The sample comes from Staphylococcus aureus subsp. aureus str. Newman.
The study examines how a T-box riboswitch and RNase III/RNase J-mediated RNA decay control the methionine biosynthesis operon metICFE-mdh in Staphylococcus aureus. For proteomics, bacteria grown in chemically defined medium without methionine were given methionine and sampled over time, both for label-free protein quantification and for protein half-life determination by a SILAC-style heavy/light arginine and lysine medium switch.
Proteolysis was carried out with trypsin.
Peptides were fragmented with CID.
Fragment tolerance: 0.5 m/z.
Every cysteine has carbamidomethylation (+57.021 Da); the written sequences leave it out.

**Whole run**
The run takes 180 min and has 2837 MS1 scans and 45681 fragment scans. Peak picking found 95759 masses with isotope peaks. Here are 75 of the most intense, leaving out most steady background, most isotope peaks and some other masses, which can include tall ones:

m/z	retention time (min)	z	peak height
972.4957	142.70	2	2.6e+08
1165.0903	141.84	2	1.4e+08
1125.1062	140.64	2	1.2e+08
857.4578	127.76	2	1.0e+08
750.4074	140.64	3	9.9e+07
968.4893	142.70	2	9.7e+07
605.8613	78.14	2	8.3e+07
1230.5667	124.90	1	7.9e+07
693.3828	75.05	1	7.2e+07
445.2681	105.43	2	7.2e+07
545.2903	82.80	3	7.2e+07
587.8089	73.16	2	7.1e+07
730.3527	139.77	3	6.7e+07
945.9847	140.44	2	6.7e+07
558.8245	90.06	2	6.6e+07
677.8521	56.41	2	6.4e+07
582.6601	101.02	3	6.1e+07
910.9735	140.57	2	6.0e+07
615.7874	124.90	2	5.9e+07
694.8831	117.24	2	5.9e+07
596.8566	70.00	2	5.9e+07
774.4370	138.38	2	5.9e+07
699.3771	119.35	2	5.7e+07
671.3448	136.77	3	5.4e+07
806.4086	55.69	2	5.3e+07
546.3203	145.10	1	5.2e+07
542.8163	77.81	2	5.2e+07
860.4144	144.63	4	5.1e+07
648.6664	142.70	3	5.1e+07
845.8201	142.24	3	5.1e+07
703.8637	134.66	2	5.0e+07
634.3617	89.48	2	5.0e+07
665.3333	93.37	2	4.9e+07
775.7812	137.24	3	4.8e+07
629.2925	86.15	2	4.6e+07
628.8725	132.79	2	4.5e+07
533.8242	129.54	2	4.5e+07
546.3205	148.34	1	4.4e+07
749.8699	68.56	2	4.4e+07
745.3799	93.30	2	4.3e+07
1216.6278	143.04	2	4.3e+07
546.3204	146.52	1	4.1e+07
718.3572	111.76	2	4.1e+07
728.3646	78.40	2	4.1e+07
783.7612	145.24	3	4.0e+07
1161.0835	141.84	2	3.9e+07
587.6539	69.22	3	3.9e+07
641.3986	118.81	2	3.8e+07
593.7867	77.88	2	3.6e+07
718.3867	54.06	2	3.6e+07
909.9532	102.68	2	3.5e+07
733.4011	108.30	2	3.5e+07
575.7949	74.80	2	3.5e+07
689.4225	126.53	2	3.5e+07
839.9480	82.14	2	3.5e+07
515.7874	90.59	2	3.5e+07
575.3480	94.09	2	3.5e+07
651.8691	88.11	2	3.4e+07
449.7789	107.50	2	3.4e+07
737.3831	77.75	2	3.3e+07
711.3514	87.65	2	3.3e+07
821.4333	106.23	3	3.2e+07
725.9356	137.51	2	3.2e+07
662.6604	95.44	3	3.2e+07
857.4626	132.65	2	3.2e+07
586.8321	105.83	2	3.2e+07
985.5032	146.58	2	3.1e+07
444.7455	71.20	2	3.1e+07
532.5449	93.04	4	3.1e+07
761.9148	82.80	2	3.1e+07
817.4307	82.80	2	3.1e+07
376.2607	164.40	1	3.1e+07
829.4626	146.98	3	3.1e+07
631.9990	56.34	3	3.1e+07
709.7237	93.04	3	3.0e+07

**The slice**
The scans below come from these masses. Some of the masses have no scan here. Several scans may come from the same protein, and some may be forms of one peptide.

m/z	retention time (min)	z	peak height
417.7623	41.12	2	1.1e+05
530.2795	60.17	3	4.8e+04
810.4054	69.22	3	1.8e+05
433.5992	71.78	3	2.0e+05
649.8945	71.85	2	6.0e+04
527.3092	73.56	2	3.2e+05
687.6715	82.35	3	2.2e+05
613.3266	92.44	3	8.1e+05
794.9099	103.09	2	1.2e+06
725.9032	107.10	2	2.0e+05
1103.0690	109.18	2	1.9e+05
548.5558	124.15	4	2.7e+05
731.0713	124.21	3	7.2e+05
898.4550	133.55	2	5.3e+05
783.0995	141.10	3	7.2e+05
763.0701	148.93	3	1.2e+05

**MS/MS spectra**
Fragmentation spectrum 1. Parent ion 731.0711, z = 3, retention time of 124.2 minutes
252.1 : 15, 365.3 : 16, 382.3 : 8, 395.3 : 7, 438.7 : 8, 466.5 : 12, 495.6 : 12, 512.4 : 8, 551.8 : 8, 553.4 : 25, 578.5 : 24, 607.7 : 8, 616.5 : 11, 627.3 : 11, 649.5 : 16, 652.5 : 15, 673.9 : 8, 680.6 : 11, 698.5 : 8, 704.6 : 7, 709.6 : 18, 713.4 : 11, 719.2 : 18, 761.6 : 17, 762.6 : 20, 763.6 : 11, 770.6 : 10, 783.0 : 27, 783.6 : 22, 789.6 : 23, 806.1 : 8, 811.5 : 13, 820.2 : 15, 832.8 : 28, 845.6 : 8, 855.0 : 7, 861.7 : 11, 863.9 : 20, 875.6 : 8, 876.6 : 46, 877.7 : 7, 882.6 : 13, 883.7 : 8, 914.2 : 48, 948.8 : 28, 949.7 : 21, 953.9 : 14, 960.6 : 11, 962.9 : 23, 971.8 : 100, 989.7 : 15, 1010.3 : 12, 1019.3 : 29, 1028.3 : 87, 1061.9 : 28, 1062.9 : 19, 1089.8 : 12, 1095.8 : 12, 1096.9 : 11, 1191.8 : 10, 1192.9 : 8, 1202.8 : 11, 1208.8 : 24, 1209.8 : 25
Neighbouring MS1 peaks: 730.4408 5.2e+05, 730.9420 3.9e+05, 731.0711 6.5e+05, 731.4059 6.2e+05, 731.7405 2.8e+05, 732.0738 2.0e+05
Leading candidate: K[Label:13C(6)15N(2)]IDYVFADELLSHVSPTIK[Label:13C(6)15N(2)] (0.99)
Source protein: Formimidoylglutamase (hutG, A6QJH5)
Matched peaks: 365.3 is b3+; 395.3 is y7++; 466.5 is y4+; 495.6 is y9++; 551.8 is y10++; 553.4 is y5+; 616.5 is y11++; 627.3 is b5+; 649.5 is b11-H2O++; 652.5 is y6+; 673.9 is y12++; 709.6 is y13++; 761.6 is b13-H2O++; 770.6 is b13++; 783.0 is y14++; 789.6 is y7+; 820.2 is b14++; 832.8 is y15++; 845.6 is b7+; 863.9 is b15++; 876.6 is y8+; 877.7 is y8+ M+1; 914.2 is y16++; 960.6 is b8+; 962.9 is b17++ or y17-H2O++; 971.8 is y17++; 989.7 is y9+; 1010.3 is b18-H2O++; 1019.3 is b18++ or y18-H2O++; 1028.3 is y18++; 1202.8 is b10+

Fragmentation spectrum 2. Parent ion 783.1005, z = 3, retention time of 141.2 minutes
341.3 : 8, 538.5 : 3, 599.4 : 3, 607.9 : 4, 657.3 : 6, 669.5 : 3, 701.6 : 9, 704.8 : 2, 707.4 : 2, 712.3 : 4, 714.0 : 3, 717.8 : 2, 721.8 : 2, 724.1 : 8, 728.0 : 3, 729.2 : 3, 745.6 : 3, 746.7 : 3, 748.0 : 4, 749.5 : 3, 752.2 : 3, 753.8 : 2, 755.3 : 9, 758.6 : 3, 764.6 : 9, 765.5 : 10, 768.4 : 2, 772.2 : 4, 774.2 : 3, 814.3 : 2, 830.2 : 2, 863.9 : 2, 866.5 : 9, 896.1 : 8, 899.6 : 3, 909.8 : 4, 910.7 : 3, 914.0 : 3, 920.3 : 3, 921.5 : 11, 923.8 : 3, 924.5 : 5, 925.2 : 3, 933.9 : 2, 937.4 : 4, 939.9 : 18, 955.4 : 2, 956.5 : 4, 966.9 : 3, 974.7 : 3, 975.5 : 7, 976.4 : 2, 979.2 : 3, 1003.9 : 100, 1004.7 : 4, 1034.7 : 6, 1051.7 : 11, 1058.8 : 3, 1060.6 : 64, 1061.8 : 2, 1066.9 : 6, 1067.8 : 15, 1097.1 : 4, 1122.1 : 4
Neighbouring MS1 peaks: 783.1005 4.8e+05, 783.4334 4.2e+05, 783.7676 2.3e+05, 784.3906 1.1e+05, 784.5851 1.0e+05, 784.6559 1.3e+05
Leading candidate: NLIGAFYR[Label:13C(6)15N(4)]PTAVIYDLDFLK[Label:13C(6)15N(2)] (0.99)
Source protein: 3-dehydroquinate synthase (aroB, A6QH16)
Matched peaks: 341.3 is b3+; 701.6 is y18-H2O+++ or y12++; 758.6 is y6+; 866.5 is y14++; 921.5 is y7+; 939.9 is y15++; 1003.9 is y17++; 1034.7 is y8+; 1051.7 is y18-H2O++; 1060.6 is y18++

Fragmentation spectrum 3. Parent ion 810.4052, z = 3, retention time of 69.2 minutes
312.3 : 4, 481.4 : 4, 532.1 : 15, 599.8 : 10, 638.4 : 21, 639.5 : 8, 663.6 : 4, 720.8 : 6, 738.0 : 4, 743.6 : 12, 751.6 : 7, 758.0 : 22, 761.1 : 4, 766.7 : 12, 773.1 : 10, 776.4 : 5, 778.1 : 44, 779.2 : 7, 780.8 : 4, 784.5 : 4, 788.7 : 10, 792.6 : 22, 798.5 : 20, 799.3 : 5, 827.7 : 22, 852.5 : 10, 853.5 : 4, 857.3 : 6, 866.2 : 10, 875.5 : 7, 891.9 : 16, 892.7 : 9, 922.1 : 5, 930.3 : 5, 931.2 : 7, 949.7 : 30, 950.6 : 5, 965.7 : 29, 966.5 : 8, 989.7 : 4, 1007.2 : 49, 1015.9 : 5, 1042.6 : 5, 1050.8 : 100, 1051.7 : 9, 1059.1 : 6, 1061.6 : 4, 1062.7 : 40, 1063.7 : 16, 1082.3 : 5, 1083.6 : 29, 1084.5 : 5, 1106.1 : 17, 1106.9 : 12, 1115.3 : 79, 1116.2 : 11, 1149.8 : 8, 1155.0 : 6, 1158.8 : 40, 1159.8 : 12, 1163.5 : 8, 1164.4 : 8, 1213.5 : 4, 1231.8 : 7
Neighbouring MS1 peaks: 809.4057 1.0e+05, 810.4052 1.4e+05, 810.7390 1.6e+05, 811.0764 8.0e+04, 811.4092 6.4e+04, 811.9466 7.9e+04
Leading candidate: LSESDDEVNNQK[Label:13C(6)15N(2)]PLTLPEEQK[Label:13C(6)15N(2)] (0.99)
Source protein: Serine protease HtrA-like (SAV1023, Q99V70)
Matched peaks: 312.3 is b3-H2O+; 532.1 is y9++ or b5+; 599.8 is y10++; 638.4 is y5+; 639.5 is y5+ M+1; 751.6 is y6+; 773.1 is y20+++; 776.4 is b7+; 778.1 is y13++; 827.7 is y14++; 852.5 is y7+; 853.5 is y7+ M+1; 857.3 is b8-H2O+; 875.5 is b8+; 891.9 is y15++; 949.7 is y16++; 965.7 is y8+; 1007.2 is y17++; 1050.8 is y18++; 1062.7 is y9+; 1063.7 is y9+ M+1; 1106.1 is y19-H2O++; 1115.3 is y19++; 1158.8 is y20++; 1213.5 is b11-H2O+

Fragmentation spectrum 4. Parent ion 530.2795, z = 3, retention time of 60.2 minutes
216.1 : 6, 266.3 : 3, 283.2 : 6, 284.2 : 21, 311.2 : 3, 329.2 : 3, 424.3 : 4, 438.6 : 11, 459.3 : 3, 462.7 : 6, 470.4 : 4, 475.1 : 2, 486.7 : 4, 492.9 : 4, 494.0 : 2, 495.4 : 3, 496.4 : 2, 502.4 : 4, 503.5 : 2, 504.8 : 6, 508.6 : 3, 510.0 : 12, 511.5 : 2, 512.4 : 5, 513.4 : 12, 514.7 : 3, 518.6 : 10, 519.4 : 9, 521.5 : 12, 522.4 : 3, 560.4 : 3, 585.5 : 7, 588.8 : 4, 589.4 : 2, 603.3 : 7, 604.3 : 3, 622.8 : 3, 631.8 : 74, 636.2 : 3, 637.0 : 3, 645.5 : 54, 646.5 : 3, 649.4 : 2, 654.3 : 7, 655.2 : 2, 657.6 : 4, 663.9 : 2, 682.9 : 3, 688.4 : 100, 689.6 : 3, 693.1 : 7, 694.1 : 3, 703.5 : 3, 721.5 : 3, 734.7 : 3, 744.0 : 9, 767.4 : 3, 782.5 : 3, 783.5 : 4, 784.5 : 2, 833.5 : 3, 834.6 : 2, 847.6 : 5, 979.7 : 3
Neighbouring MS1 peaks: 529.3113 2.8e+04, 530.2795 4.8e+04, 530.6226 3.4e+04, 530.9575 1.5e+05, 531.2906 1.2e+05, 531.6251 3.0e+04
Leading candidate: GFAHVELNK[Label:13C(6)15N(2)]DLGDR[Label:13C(6)15N(4)] (0.99)
Source protein: Sulfur carrier protein FdhD (fdhD, A6QJC0)
Matched peaks: 470.4 is y4+; 475.1 is y8++; 512.4 is b5+; 585.5 is y5+; 645.5 is b12++; 657.6 is y11++; 693.1 is y12++; 721.5 is y6+

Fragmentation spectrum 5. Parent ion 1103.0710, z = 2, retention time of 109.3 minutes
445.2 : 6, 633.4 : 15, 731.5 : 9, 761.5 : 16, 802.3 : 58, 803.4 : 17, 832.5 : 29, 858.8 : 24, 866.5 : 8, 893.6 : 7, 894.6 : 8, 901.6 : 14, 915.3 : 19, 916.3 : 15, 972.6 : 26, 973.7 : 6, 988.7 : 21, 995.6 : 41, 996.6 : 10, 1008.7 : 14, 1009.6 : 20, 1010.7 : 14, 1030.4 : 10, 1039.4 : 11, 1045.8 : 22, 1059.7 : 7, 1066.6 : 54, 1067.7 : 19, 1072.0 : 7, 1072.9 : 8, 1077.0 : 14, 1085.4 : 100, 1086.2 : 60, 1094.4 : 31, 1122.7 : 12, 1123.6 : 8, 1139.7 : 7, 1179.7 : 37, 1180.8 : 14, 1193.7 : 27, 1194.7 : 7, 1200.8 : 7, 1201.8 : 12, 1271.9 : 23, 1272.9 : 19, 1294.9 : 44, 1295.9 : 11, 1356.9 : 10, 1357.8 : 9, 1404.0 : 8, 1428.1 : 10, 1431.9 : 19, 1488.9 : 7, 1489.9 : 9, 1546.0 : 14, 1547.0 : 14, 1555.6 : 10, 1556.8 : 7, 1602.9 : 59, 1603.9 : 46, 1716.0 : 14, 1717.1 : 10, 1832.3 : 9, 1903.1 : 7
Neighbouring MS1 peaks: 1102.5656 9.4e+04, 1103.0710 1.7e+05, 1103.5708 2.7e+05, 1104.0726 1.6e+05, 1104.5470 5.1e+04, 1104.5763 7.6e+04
Leading candidate: QTFLLGGGHDIAYAQYLATR[Label:13C(6)15N(4)] (0.99)
Source protein: Formimidoylglutamase (hutG, A6QJH5)
Matched peaks: 633.4 is y5+; 761.5 is y6+; 802.3 is y15++; 832.5 is y7+; 858.8 is y16++; 893.6 is b9-H2O+; 894.6 is b9-NH3+; 915.3 is y17++; 988.7 is y18++; 995.6 is y8+; 996.6 is y8+ M+1; 1009.6 is b10-NH3+; 1010.7 is b10-NH3+ M+1; 1039.4 is y19++; 1066.6 is y9+; 1067.7 is y9+ M+1; 1094.4 is precursor-H2O++; 1122.7 is b11-NH3+; 1123.6 is b11-NH3+ M+1; 1139.7 is b11+; 1179.7 is y10+; 1180.8 is y10+ M+1; 1193.7 is b12-NH3+; 1194.7 is b12-NH3+ M+1; 1294.9 is y11+; 1295.9 is y11+ M+1; 1431.9 is y12+; 1488.9 is y13+; 1546.0 is y14+; 1547.0 is y14+ M+1; 1602.9 is y15+; 1603.9 is y15+ M+1; 1716.0 is y16+; 1717.1 is y16+ M+1; 1903.1 is b18-NH3+

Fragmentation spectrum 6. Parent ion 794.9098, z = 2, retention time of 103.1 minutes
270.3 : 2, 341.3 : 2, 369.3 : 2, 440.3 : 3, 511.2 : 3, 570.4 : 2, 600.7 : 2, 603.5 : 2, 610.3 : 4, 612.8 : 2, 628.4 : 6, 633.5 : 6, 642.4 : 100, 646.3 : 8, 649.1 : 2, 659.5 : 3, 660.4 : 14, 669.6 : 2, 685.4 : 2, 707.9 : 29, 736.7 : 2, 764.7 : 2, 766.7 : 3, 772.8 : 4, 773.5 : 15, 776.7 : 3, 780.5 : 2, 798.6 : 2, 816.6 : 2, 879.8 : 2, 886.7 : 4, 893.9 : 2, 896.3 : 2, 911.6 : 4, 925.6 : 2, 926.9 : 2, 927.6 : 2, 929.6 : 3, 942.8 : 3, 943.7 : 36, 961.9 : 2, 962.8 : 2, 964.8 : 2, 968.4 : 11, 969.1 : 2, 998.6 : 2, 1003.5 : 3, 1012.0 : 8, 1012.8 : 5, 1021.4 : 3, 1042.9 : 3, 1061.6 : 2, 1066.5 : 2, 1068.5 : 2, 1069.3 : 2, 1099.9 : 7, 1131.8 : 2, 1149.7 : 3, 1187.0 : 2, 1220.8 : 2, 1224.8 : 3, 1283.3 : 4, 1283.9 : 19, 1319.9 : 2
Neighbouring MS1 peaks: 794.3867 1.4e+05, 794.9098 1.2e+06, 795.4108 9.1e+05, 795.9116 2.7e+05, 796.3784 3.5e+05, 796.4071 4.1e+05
Leading candidate: SSMPSGVGILGYAVDK[Label:13C(6)15N(2)] (0.99)
Source protein: Formimidoylglutamase (hutG, A6QJH5)
Matched peaks: 270.3 is y2+; 369.3 is y3+; 440.3 is y4+; 603.5 is y5+; 628.4 is b7-H2O+; 642.4 is y13++ or y6-H2O+; 646.3 is b7+; 660.4 is y6+; 685.4 is b8-H2O+; 707.9 is y14++; 773.5 is y7+; 798.6 is b9-H2O+; 816.6 is b9+; 886.7 is y8+; 911.6 is b10-H2O+; 925.6 is y9-H2O+; 929.6 is b10+; 943.7 is y9+; 1099.9 is y11+; 1131.8 is b12-H2O+; 1149.7 is b12+; 1220.8 is b13+; 1283.9 is y13+; 1319.9 is b14+

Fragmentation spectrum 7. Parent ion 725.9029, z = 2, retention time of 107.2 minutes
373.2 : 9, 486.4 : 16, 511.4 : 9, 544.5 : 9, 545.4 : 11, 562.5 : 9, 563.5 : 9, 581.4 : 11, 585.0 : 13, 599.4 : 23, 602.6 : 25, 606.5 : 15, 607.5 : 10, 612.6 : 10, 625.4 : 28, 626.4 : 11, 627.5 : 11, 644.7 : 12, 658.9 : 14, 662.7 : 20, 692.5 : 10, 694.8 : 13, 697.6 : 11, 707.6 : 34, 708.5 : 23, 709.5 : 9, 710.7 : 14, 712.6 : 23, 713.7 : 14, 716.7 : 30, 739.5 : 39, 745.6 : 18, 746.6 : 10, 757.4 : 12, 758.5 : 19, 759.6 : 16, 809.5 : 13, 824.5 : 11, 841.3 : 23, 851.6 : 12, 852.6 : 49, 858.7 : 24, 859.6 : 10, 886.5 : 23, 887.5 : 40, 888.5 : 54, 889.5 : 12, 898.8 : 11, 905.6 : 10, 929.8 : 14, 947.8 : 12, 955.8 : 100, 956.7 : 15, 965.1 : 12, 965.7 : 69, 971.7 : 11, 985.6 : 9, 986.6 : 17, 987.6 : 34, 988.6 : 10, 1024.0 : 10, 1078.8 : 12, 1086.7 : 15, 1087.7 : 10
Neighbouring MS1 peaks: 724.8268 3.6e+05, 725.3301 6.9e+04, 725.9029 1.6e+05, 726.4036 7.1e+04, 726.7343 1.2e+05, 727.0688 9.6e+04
Leading candidate: SGDLILLNGDLGAGK[Label:13C(6)15N(2)] (0.75)
Source protein: tRNA threonylcarbamoyladenosine biosynthesis protein TsaE (NWMN_1959, A0A0H3K9J5), if the peptide is right
Matched peaks: 373.2 is b4+; 486.4 is b5+; 581.4 is b6-H2O+; 599.4 is b6+; 625.4 is y7+; 626.4 is y7+ M+1; 712.6 is b7+; 713.7 is b7+ M+1; 716.7 is precursor-H2O++; 739.5 is y8+; 809.5 is b8-NH3+; 852.6 is y9+; 965.7 is y10+; 1078.8 is y11+

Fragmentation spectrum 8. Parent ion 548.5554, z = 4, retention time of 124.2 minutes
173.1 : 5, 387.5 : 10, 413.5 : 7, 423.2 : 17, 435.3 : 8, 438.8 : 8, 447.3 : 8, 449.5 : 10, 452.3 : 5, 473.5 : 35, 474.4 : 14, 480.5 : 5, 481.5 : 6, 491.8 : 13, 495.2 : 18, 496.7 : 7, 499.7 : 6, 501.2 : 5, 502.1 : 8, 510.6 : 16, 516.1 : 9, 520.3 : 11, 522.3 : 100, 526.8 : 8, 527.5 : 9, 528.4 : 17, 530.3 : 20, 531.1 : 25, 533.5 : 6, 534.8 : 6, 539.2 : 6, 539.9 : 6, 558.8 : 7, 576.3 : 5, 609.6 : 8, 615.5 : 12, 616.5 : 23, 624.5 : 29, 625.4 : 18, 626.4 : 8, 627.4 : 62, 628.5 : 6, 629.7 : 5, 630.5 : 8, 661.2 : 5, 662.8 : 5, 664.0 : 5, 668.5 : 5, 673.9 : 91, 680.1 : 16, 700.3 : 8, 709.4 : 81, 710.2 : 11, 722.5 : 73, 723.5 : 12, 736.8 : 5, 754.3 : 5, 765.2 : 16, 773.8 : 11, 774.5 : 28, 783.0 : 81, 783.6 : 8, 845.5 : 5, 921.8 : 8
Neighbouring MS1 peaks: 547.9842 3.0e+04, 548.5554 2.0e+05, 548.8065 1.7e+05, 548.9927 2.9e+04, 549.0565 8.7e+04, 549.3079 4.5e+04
The same neutral mass as scan 1, at another charge and at about the same time. The peaks in common include that scan's b5+, b7+, y9++, y11++, y12++, y13++ and y14++.
Leading candidate: K[Label:13C(6)15N(2)]IDYVFADELLSHVSPTIK[Label:13C(6)15N(2)] (0.99)
Source protein: Formimidoylglutamase (hutG, A6QJH5)
Matched peaks: 423.2 is b7++; 438.8 is y8++; 473.5 is y13+++; 495.2 is y9++; 522.3 is y14+++; 528.4 is b4+; 616.5 is y11++; 627.4 is b5+; 628.5 is b5+ M+1; 673.9 is y12++; 709.4 is y13++; 774.5 is b6+; 783.0 is y14++; 845.5 is b7+

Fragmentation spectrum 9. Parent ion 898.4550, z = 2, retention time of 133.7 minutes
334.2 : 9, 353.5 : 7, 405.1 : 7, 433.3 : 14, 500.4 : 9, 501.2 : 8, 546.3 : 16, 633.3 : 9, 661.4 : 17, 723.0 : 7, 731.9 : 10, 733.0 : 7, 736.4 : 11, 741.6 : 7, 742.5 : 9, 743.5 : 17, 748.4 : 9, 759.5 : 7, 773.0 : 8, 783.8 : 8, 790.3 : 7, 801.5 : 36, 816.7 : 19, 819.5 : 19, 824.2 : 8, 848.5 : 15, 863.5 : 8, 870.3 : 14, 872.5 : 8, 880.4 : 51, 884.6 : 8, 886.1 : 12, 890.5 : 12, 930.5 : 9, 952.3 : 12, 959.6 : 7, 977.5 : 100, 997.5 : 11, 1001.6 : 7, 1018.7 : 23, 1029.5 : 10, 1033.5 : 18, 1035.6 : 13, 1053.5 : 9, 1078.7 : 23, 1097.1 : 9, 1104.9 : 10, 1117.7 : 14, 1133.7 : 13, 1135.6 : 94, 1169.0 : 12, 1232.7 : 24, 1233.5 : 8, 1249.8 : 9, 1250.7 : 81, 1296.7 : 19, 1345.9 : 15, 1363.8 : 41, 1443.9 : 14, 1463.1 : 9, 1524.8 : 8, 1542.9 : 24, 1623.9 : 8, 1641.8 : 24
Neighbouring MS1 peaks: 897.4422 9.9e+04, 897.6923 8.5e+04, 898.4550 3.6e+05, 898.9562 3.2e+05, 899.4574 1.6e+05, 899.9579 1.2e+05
Leading candidate: GFEVLDGTSFNEFVVK[Label:13C(6)15N(2)] (0.99)
Source protein: Probable glycine dehydrogenase (decarboxylating) subunit 1 (gcvPA, P64217)
Matched peaks: 334.2 is b3+; 353.5 is y3+; 433.3 is b4+; 500.4 is y4+; 546.3 is b5+; 661.4 is b6+; 723.0 is y13-H2O++; 731.9 is y13++; 743.5 is y6+; 801.5 is b8-H2O+; 819.5 is b8+; 870.3 is y15++; 872.5 is y7-H2O+; 890.5 is y7+; 959.6 is y8-H2O+; 977.5 is y8+; 1035.6 is b10-H2O+; 1053.5 is b10+; 1078.7 is y9+; 1117.7 is y10-H2O+; 1135.6 is y10+; 1232.7 is y11-H2O+; 1233.5 is y11-H2O+ M+1; 1250.7 is y11+; 1296.7 is b12+; 1345.9 is y12-H2O+; 1363.8 is y12+; 1443.9 is b13+; 1524.8 is b14-H2O+; 1542.9 is b14+; 1623.9 is b15-H2O+; 1641.8 is b15+

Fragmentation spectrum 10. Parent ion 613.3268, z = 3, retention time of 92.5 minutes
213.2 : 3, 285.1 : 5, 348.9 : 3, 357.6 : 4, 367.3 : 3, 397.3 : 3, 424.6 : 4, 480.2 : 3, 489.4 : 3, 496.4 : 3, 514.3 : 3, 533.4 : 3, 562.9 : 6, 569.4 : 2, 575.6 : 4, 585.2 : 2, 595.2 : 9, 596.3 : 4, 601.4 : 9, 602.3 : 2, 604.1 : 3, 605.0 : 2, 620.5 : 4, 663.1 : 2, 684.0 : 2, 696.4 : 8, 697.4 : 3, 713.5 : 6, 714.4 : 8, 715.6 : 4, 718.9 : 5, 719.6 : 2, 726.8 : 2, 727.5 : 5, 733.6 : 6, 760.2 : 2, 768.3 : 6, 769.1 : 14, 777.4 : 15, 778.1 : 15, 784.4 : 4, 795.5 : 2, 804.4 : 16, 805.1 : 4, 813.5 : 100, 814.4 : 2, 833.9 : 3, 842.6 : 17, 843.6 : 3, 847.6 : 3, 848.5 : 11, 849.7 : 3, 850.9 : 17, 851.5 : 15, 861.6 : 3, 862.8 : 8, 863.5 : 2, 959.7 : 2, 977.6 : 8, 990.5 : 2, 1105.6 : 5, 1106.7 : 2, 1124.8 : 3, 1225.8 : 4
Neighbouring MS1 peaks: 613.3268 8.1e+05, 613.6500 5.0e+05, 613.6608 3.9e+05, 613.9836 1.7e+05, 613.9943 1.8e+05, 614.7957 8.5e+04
Leading candidate: HFQTVTFEDLSK[Label:13C(6)15N(2)]LEK[Label:13C(6)15N(2)] (0.99)
Source protein: Formimidoylglutamase (hutG, A6QJH5)
Matched peaks: 285.1 is b2+; 397.3 is y3+; 489.4 is y8++; 514.3 is b4+; 533.4 is y4+; 562.9 is y9++; 595.2 is b5-H2O+; 596.3 is b5-H2O+ M+1; 620.5 is y5+; 663.1 is y11++; 696.4 is b6-H2O+; 713.5 is y12++; 714.4 is b6+; 733.6 is y6+; 769.1 is b13-H2O++ or y13-NH3++; 777.4 is y13++; 778.1 is b13++; 848.5 is y7+; 849.7 is y7+ M+1; 850.9 is y14++; 861.6 is b7+; 977.6 is y8+; 990.5 is b8+; 1105.6 is b9+; 1124.8 is y9+; 1225.8 is y10+

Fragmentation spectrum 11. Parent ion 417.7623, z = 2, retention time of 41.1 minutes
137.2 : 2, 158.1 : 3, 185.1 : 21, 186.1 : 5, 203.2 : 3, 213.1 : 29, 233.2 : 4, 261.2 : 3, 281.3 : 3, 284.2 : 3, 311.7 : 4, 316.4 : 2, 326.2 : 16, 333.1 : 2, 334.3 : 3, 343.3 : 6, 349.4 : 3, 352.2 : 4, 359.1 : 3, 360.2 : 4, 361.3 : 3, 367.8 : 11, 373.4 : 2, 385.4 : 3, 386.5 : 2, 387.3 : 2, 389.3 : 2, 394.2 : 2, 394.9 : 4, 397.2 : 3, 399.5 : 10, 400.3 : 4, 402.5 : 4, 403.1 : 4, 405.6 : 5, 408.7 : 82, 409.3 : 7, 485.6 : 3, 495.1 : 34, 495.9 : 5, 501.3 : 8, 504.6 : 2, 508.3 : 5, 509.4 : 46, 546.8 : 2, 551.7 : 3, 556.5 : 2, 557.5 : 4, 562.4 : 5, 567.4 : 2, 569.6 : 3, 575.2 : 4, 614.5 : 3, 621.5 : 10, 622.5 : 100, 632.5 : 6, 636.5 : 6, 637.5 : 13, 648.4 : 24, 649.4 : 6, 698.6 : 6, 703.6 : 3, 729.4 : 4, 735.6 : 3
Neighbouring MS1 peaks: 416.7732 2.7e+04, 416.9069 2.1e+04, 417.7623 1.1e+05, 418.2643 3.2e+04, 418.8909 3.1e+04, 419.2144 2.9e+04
Leading candidate: VIIPAGEK[Label:13C(6)15N(2)] (0.90)
Source protein: 3-dehydroquinate synthase (aroB, A6QH16)
Matched peaks: 137.2 is y1-H2O+; 185.1 is a2+; 213.1 is b2+; 284.2 is y2+; 326.2 is b3+; 394.2 is y4-H2O+; 408.7 is precursor-H2O++; 509.4 is y5+; 622.5 is y6+; 735.6 is y7+

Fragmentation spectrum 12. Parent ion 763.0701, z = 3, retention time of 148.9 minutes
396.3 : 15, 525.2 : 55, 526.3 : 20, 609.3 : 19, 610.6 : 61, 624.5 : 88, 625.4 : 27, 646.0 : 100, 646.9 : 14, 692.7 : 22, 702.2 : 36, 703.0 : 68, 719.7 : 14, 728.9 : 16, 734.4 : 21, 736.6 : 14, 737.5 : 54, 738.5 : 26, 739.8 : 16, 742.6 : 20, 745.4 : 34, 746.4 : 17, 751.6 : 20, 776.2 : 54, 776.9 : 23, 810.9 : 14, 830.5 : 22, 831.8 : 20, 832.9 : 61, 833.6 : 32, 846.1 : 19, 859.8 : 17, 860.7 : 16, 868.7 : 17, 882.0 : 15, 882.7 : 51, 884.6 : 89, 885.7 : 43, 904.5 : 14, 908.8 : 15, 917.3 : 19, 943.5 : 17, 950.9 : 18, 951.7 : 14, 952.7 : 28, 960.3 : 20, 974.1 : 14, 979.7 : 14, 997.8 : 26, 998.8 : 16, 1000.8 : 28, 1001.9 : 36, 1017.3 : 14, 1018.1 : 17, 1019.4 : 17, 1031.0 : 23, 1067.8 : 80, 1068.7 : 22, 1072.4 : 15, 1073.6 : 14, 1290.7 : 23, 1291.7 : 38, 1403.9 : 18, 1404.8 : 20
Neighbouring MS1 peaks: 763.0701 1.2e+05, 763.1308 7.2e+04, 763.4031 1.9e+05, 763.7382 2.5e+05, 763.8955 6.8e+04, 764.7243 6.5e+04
Leading candidate: INNLDEMNQFAIFLVEQLK[Label:13C(6)15N(2)] (0.99)
Source protein: tRNA threonylcarbamoyladenosine biosynthesis protein TsaE (NWMN_1959, A0A0H3K9J5)
Matched peaks: 396.3 is y3+; 525.2 is y4+; 526.3 is y4+ M+1; 610.6 is b10++; 624.5 is y5+; 625.4 is y5+ M+1; 646.0 is b11++; 702.2 is b12++; 737.5 is y6+; 738.5 is y6+ M+1; 776.2 is b13++; 830.5 is b7+; 832.9 is b14++; 859.8 is y14++; 882.0 is b15++; 884.6 is y7+; 885.7 is y7+ M+1; 917.3 is y15++; 979.7 is y8-H2O+; 997.8 is y8+; 998.8 is y8+ M+1; 1072.4 is b9+; 1290.7 is b11+

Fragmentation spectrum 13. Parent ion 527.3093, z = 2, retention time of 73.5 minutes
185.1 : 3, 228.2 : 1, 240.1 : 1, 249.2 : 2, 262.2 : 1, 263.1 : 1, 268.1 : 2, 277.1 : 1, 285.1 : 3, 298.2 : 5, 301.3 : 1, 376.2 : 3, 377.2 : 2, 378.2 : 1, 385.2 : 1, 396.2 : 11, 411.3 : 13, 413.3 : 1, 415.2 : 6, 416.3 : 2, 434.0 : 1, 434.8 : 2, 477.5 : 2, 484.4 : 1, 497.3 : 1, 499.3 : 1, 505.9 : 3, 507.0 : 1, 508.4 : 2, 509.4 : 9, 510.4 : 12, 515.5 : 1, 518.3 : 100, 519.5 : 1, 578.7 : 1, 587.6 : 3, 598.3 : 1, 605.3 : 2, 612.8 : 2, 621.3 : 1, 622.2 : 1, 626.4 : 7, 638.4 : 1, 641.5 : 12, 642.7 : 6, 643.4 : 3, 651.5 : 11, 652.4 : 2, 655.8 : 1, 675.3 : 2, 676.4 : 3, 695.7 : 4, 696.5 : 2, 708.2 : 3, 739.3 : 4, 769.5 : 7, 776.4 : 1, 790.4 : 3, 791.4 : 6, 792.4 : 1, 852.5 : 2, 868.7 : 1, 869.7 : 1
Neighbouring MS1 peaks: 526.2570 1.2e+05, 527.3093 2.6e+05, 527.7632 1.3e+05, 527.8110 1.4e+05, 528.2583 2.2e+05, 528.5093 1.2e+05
Leading candidate: QGVQMVLIR[Label:13C(6)15N(4)] (0.99)
Source protein: 3-dehydroquinate synthase (aroB, A6QH16)
Matched peaks: 185.1 is y1+; 268.1 is b3-NH3+; 285.1 is b3+; 298.2 is y2+; 396.2 is b4-NH3+; 411.3 is y3+; 510.4 is y4+; 518.3 is precursor-H2O++; 626.4 is b6-NH3+; 641.5 is y5+; 643.4 is b6+; 769.5 is y6+

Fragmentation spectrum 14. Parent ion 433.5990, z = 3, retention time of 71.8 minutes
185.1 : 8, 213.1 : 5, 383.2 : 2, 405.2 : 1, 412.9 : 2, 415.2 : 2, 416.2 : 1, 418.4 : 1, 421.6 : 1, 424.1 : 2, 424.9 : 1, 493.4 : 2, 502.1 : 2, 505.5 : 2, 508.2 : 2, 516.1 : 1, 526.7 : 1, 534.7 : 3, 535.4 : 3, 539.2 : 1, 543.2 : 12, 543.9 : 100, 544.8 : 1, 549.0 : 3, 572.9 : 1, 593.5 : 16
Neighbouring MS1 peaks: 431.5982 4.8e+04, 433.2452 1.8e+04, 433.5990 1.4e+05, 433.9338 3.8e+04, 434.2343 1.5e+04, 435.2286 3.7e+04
Leading candidate: LVANLVHHFLK[Label:13C(6)15N(2)] (0.99)
Source protein: Formimidoylglutamase (hutG, A6QJH5)
Matched peaks: 185.1 is a2+; 213.1 is b2+; 415.2 is y3+; 508.2 is y8++; 543.9 is y9++; 593.5 is y10++

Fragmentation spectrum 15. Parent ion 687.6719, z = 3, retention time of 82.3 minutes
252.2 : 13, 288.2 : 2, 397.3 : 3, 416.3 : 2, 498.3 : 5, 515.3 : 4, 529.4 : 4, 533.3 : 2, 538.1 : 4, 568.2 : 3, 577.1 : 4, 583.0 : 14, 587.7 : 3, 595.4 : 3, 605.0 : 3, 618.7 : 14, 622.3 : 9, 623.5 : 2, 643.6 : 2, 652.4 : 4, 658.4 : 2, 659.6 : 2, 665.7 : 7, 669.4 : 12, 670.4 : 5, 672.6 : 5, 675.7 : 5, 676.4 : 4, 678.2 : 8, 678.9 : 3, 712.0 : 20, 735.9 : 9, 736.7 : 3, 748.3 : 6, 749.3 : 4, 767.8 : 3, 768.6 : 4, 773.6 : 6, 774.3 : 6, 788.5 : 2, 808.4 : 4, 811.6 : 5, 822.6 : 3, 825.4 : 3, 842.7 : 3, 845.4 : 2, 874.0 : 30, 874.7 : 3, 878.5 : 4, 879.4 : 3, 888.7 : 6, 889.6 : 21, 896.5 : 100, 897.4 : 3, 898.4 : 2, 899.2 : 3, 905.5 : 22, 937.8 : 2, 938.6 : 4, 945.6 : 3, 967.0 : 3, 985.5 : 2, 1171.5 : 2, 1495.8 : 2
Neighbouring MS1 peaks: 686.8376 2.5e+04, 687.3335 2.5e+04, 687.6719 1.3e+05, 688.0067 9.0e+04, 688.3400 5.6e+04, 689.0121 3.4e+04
Leading candidate: QGEPNLWTGR[Label:13C(6)15N(4)]LDSETDPK[Label:13C(6)15N(2)] (0.90)
Source protein: Formimidoylglutamase (hutG, A6QJH5)
Matched peaks: 252.2 is y2+; 568.2 is y10++; 583.0 is y15+++; 618.7 is y11++; 622.3 is b6-NH3+; 623.5 is b6-NH3+ M+1; 712.0 is y12++; 768.6 is y13++; 808.4 is b7-NH3+; 874.0 is y15++; 896.5 is b16-H2O++; 905.5 is b16++; 938.6 is y16++; 967.0 is y17++

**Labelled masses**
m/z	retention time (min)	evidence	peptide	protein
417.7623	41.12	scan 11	VIIPAGEK[Label:13C(6)15N(2)]	aroB
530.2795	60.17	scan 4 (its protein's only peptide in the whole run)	GFAHVELNK[Label:13C(6)15N(2)]DLGDR[Label:13C(6)15N(4)]	fdhD (rests on one peptide)
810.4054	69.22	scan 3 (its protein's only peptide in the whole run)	LSESDDEVNNQK[Label:13C(6)15N(2)]PLTLPEEQK[Label:13C(6)15N(2)]	SAV1023 (rests on one peptide)
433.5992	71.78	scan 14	LVANLVHHFLK[Label:13C(6)15N(2)]	hutG
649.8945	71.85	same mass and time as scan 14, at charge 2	LVANLVHHFLK[Label:13C(6)15N(2)]	hutG
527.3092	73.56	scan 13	QGVQMVLIR[Label:13C(6)15N(4)]	aroB
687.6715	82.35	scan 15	QGEPNLWTGR[Label:13C(6)15N(4)]LDSETDPK[Label:13C(6)15N(2)]	hutG
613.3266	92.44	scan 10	HFQTVTFEDLSK[Label:13C(6)15N(2)]LEK[Label:13C(6)15N(2)]	hutG
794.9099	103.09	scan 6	SSMPSGVGILGYAVDK[Label:13C(6)15N(2)]	hutG
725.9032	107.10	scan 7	SGDLILLNGDLGAGK[Label:13C(6)15N(2)] (uncertain)	tRNA threonylcarbamoyladenosine biosynthesis protein TsaE (A0A0H3K9J5), if the peptide is right
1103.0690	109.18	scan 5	QTFLLGGGHDIAYAQYLATR[Label:13C(6)15N(4)]	hutG
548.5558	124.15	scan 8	K[Label:13C(6)15N(2)]IDYVFADELLSHVSPTIK[Label:13C(6)15N(2)]	hutG
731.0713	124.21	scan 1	K[Label:13C(6)15N(2)]IDYVFADELLSHVSPTIK[Label:13C(6)15N(2)]	hutG
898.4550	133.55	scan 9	GFEVLDGTSFNEFVVK[Label:13C(6)15N(2)]	gcvPA
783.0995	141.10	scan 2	NLIGAFYR[Label:13C(6)15N(4)]PTAVIYDLDFLK[Label:13C(6)15N(2)]	aroB
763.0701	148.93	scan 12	INNLDEMNQFAIFLVEQLK[Label:13C(6)15N(2)]	tRNA threonylcarbamoyladenosine biosynthesis protein TsaE (A0A0H3K9J5)

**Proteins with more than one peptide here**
- Scans 1, 5, 6, 8, 10, 14 and 15: 6 peptides of Formimidoylglutamase (hutG, A6QJH5). These scans cover residues 4-21, 25-55, 122-141, 206-224 and 301-311 of its 311 residues.
- Scans 2, 11 and 13: 3 peptides of 3-dehydroquinate synthase (aroB, A6QH16). These scans cover residues 62-69, 146-165 and 319-327 of its 354 residues.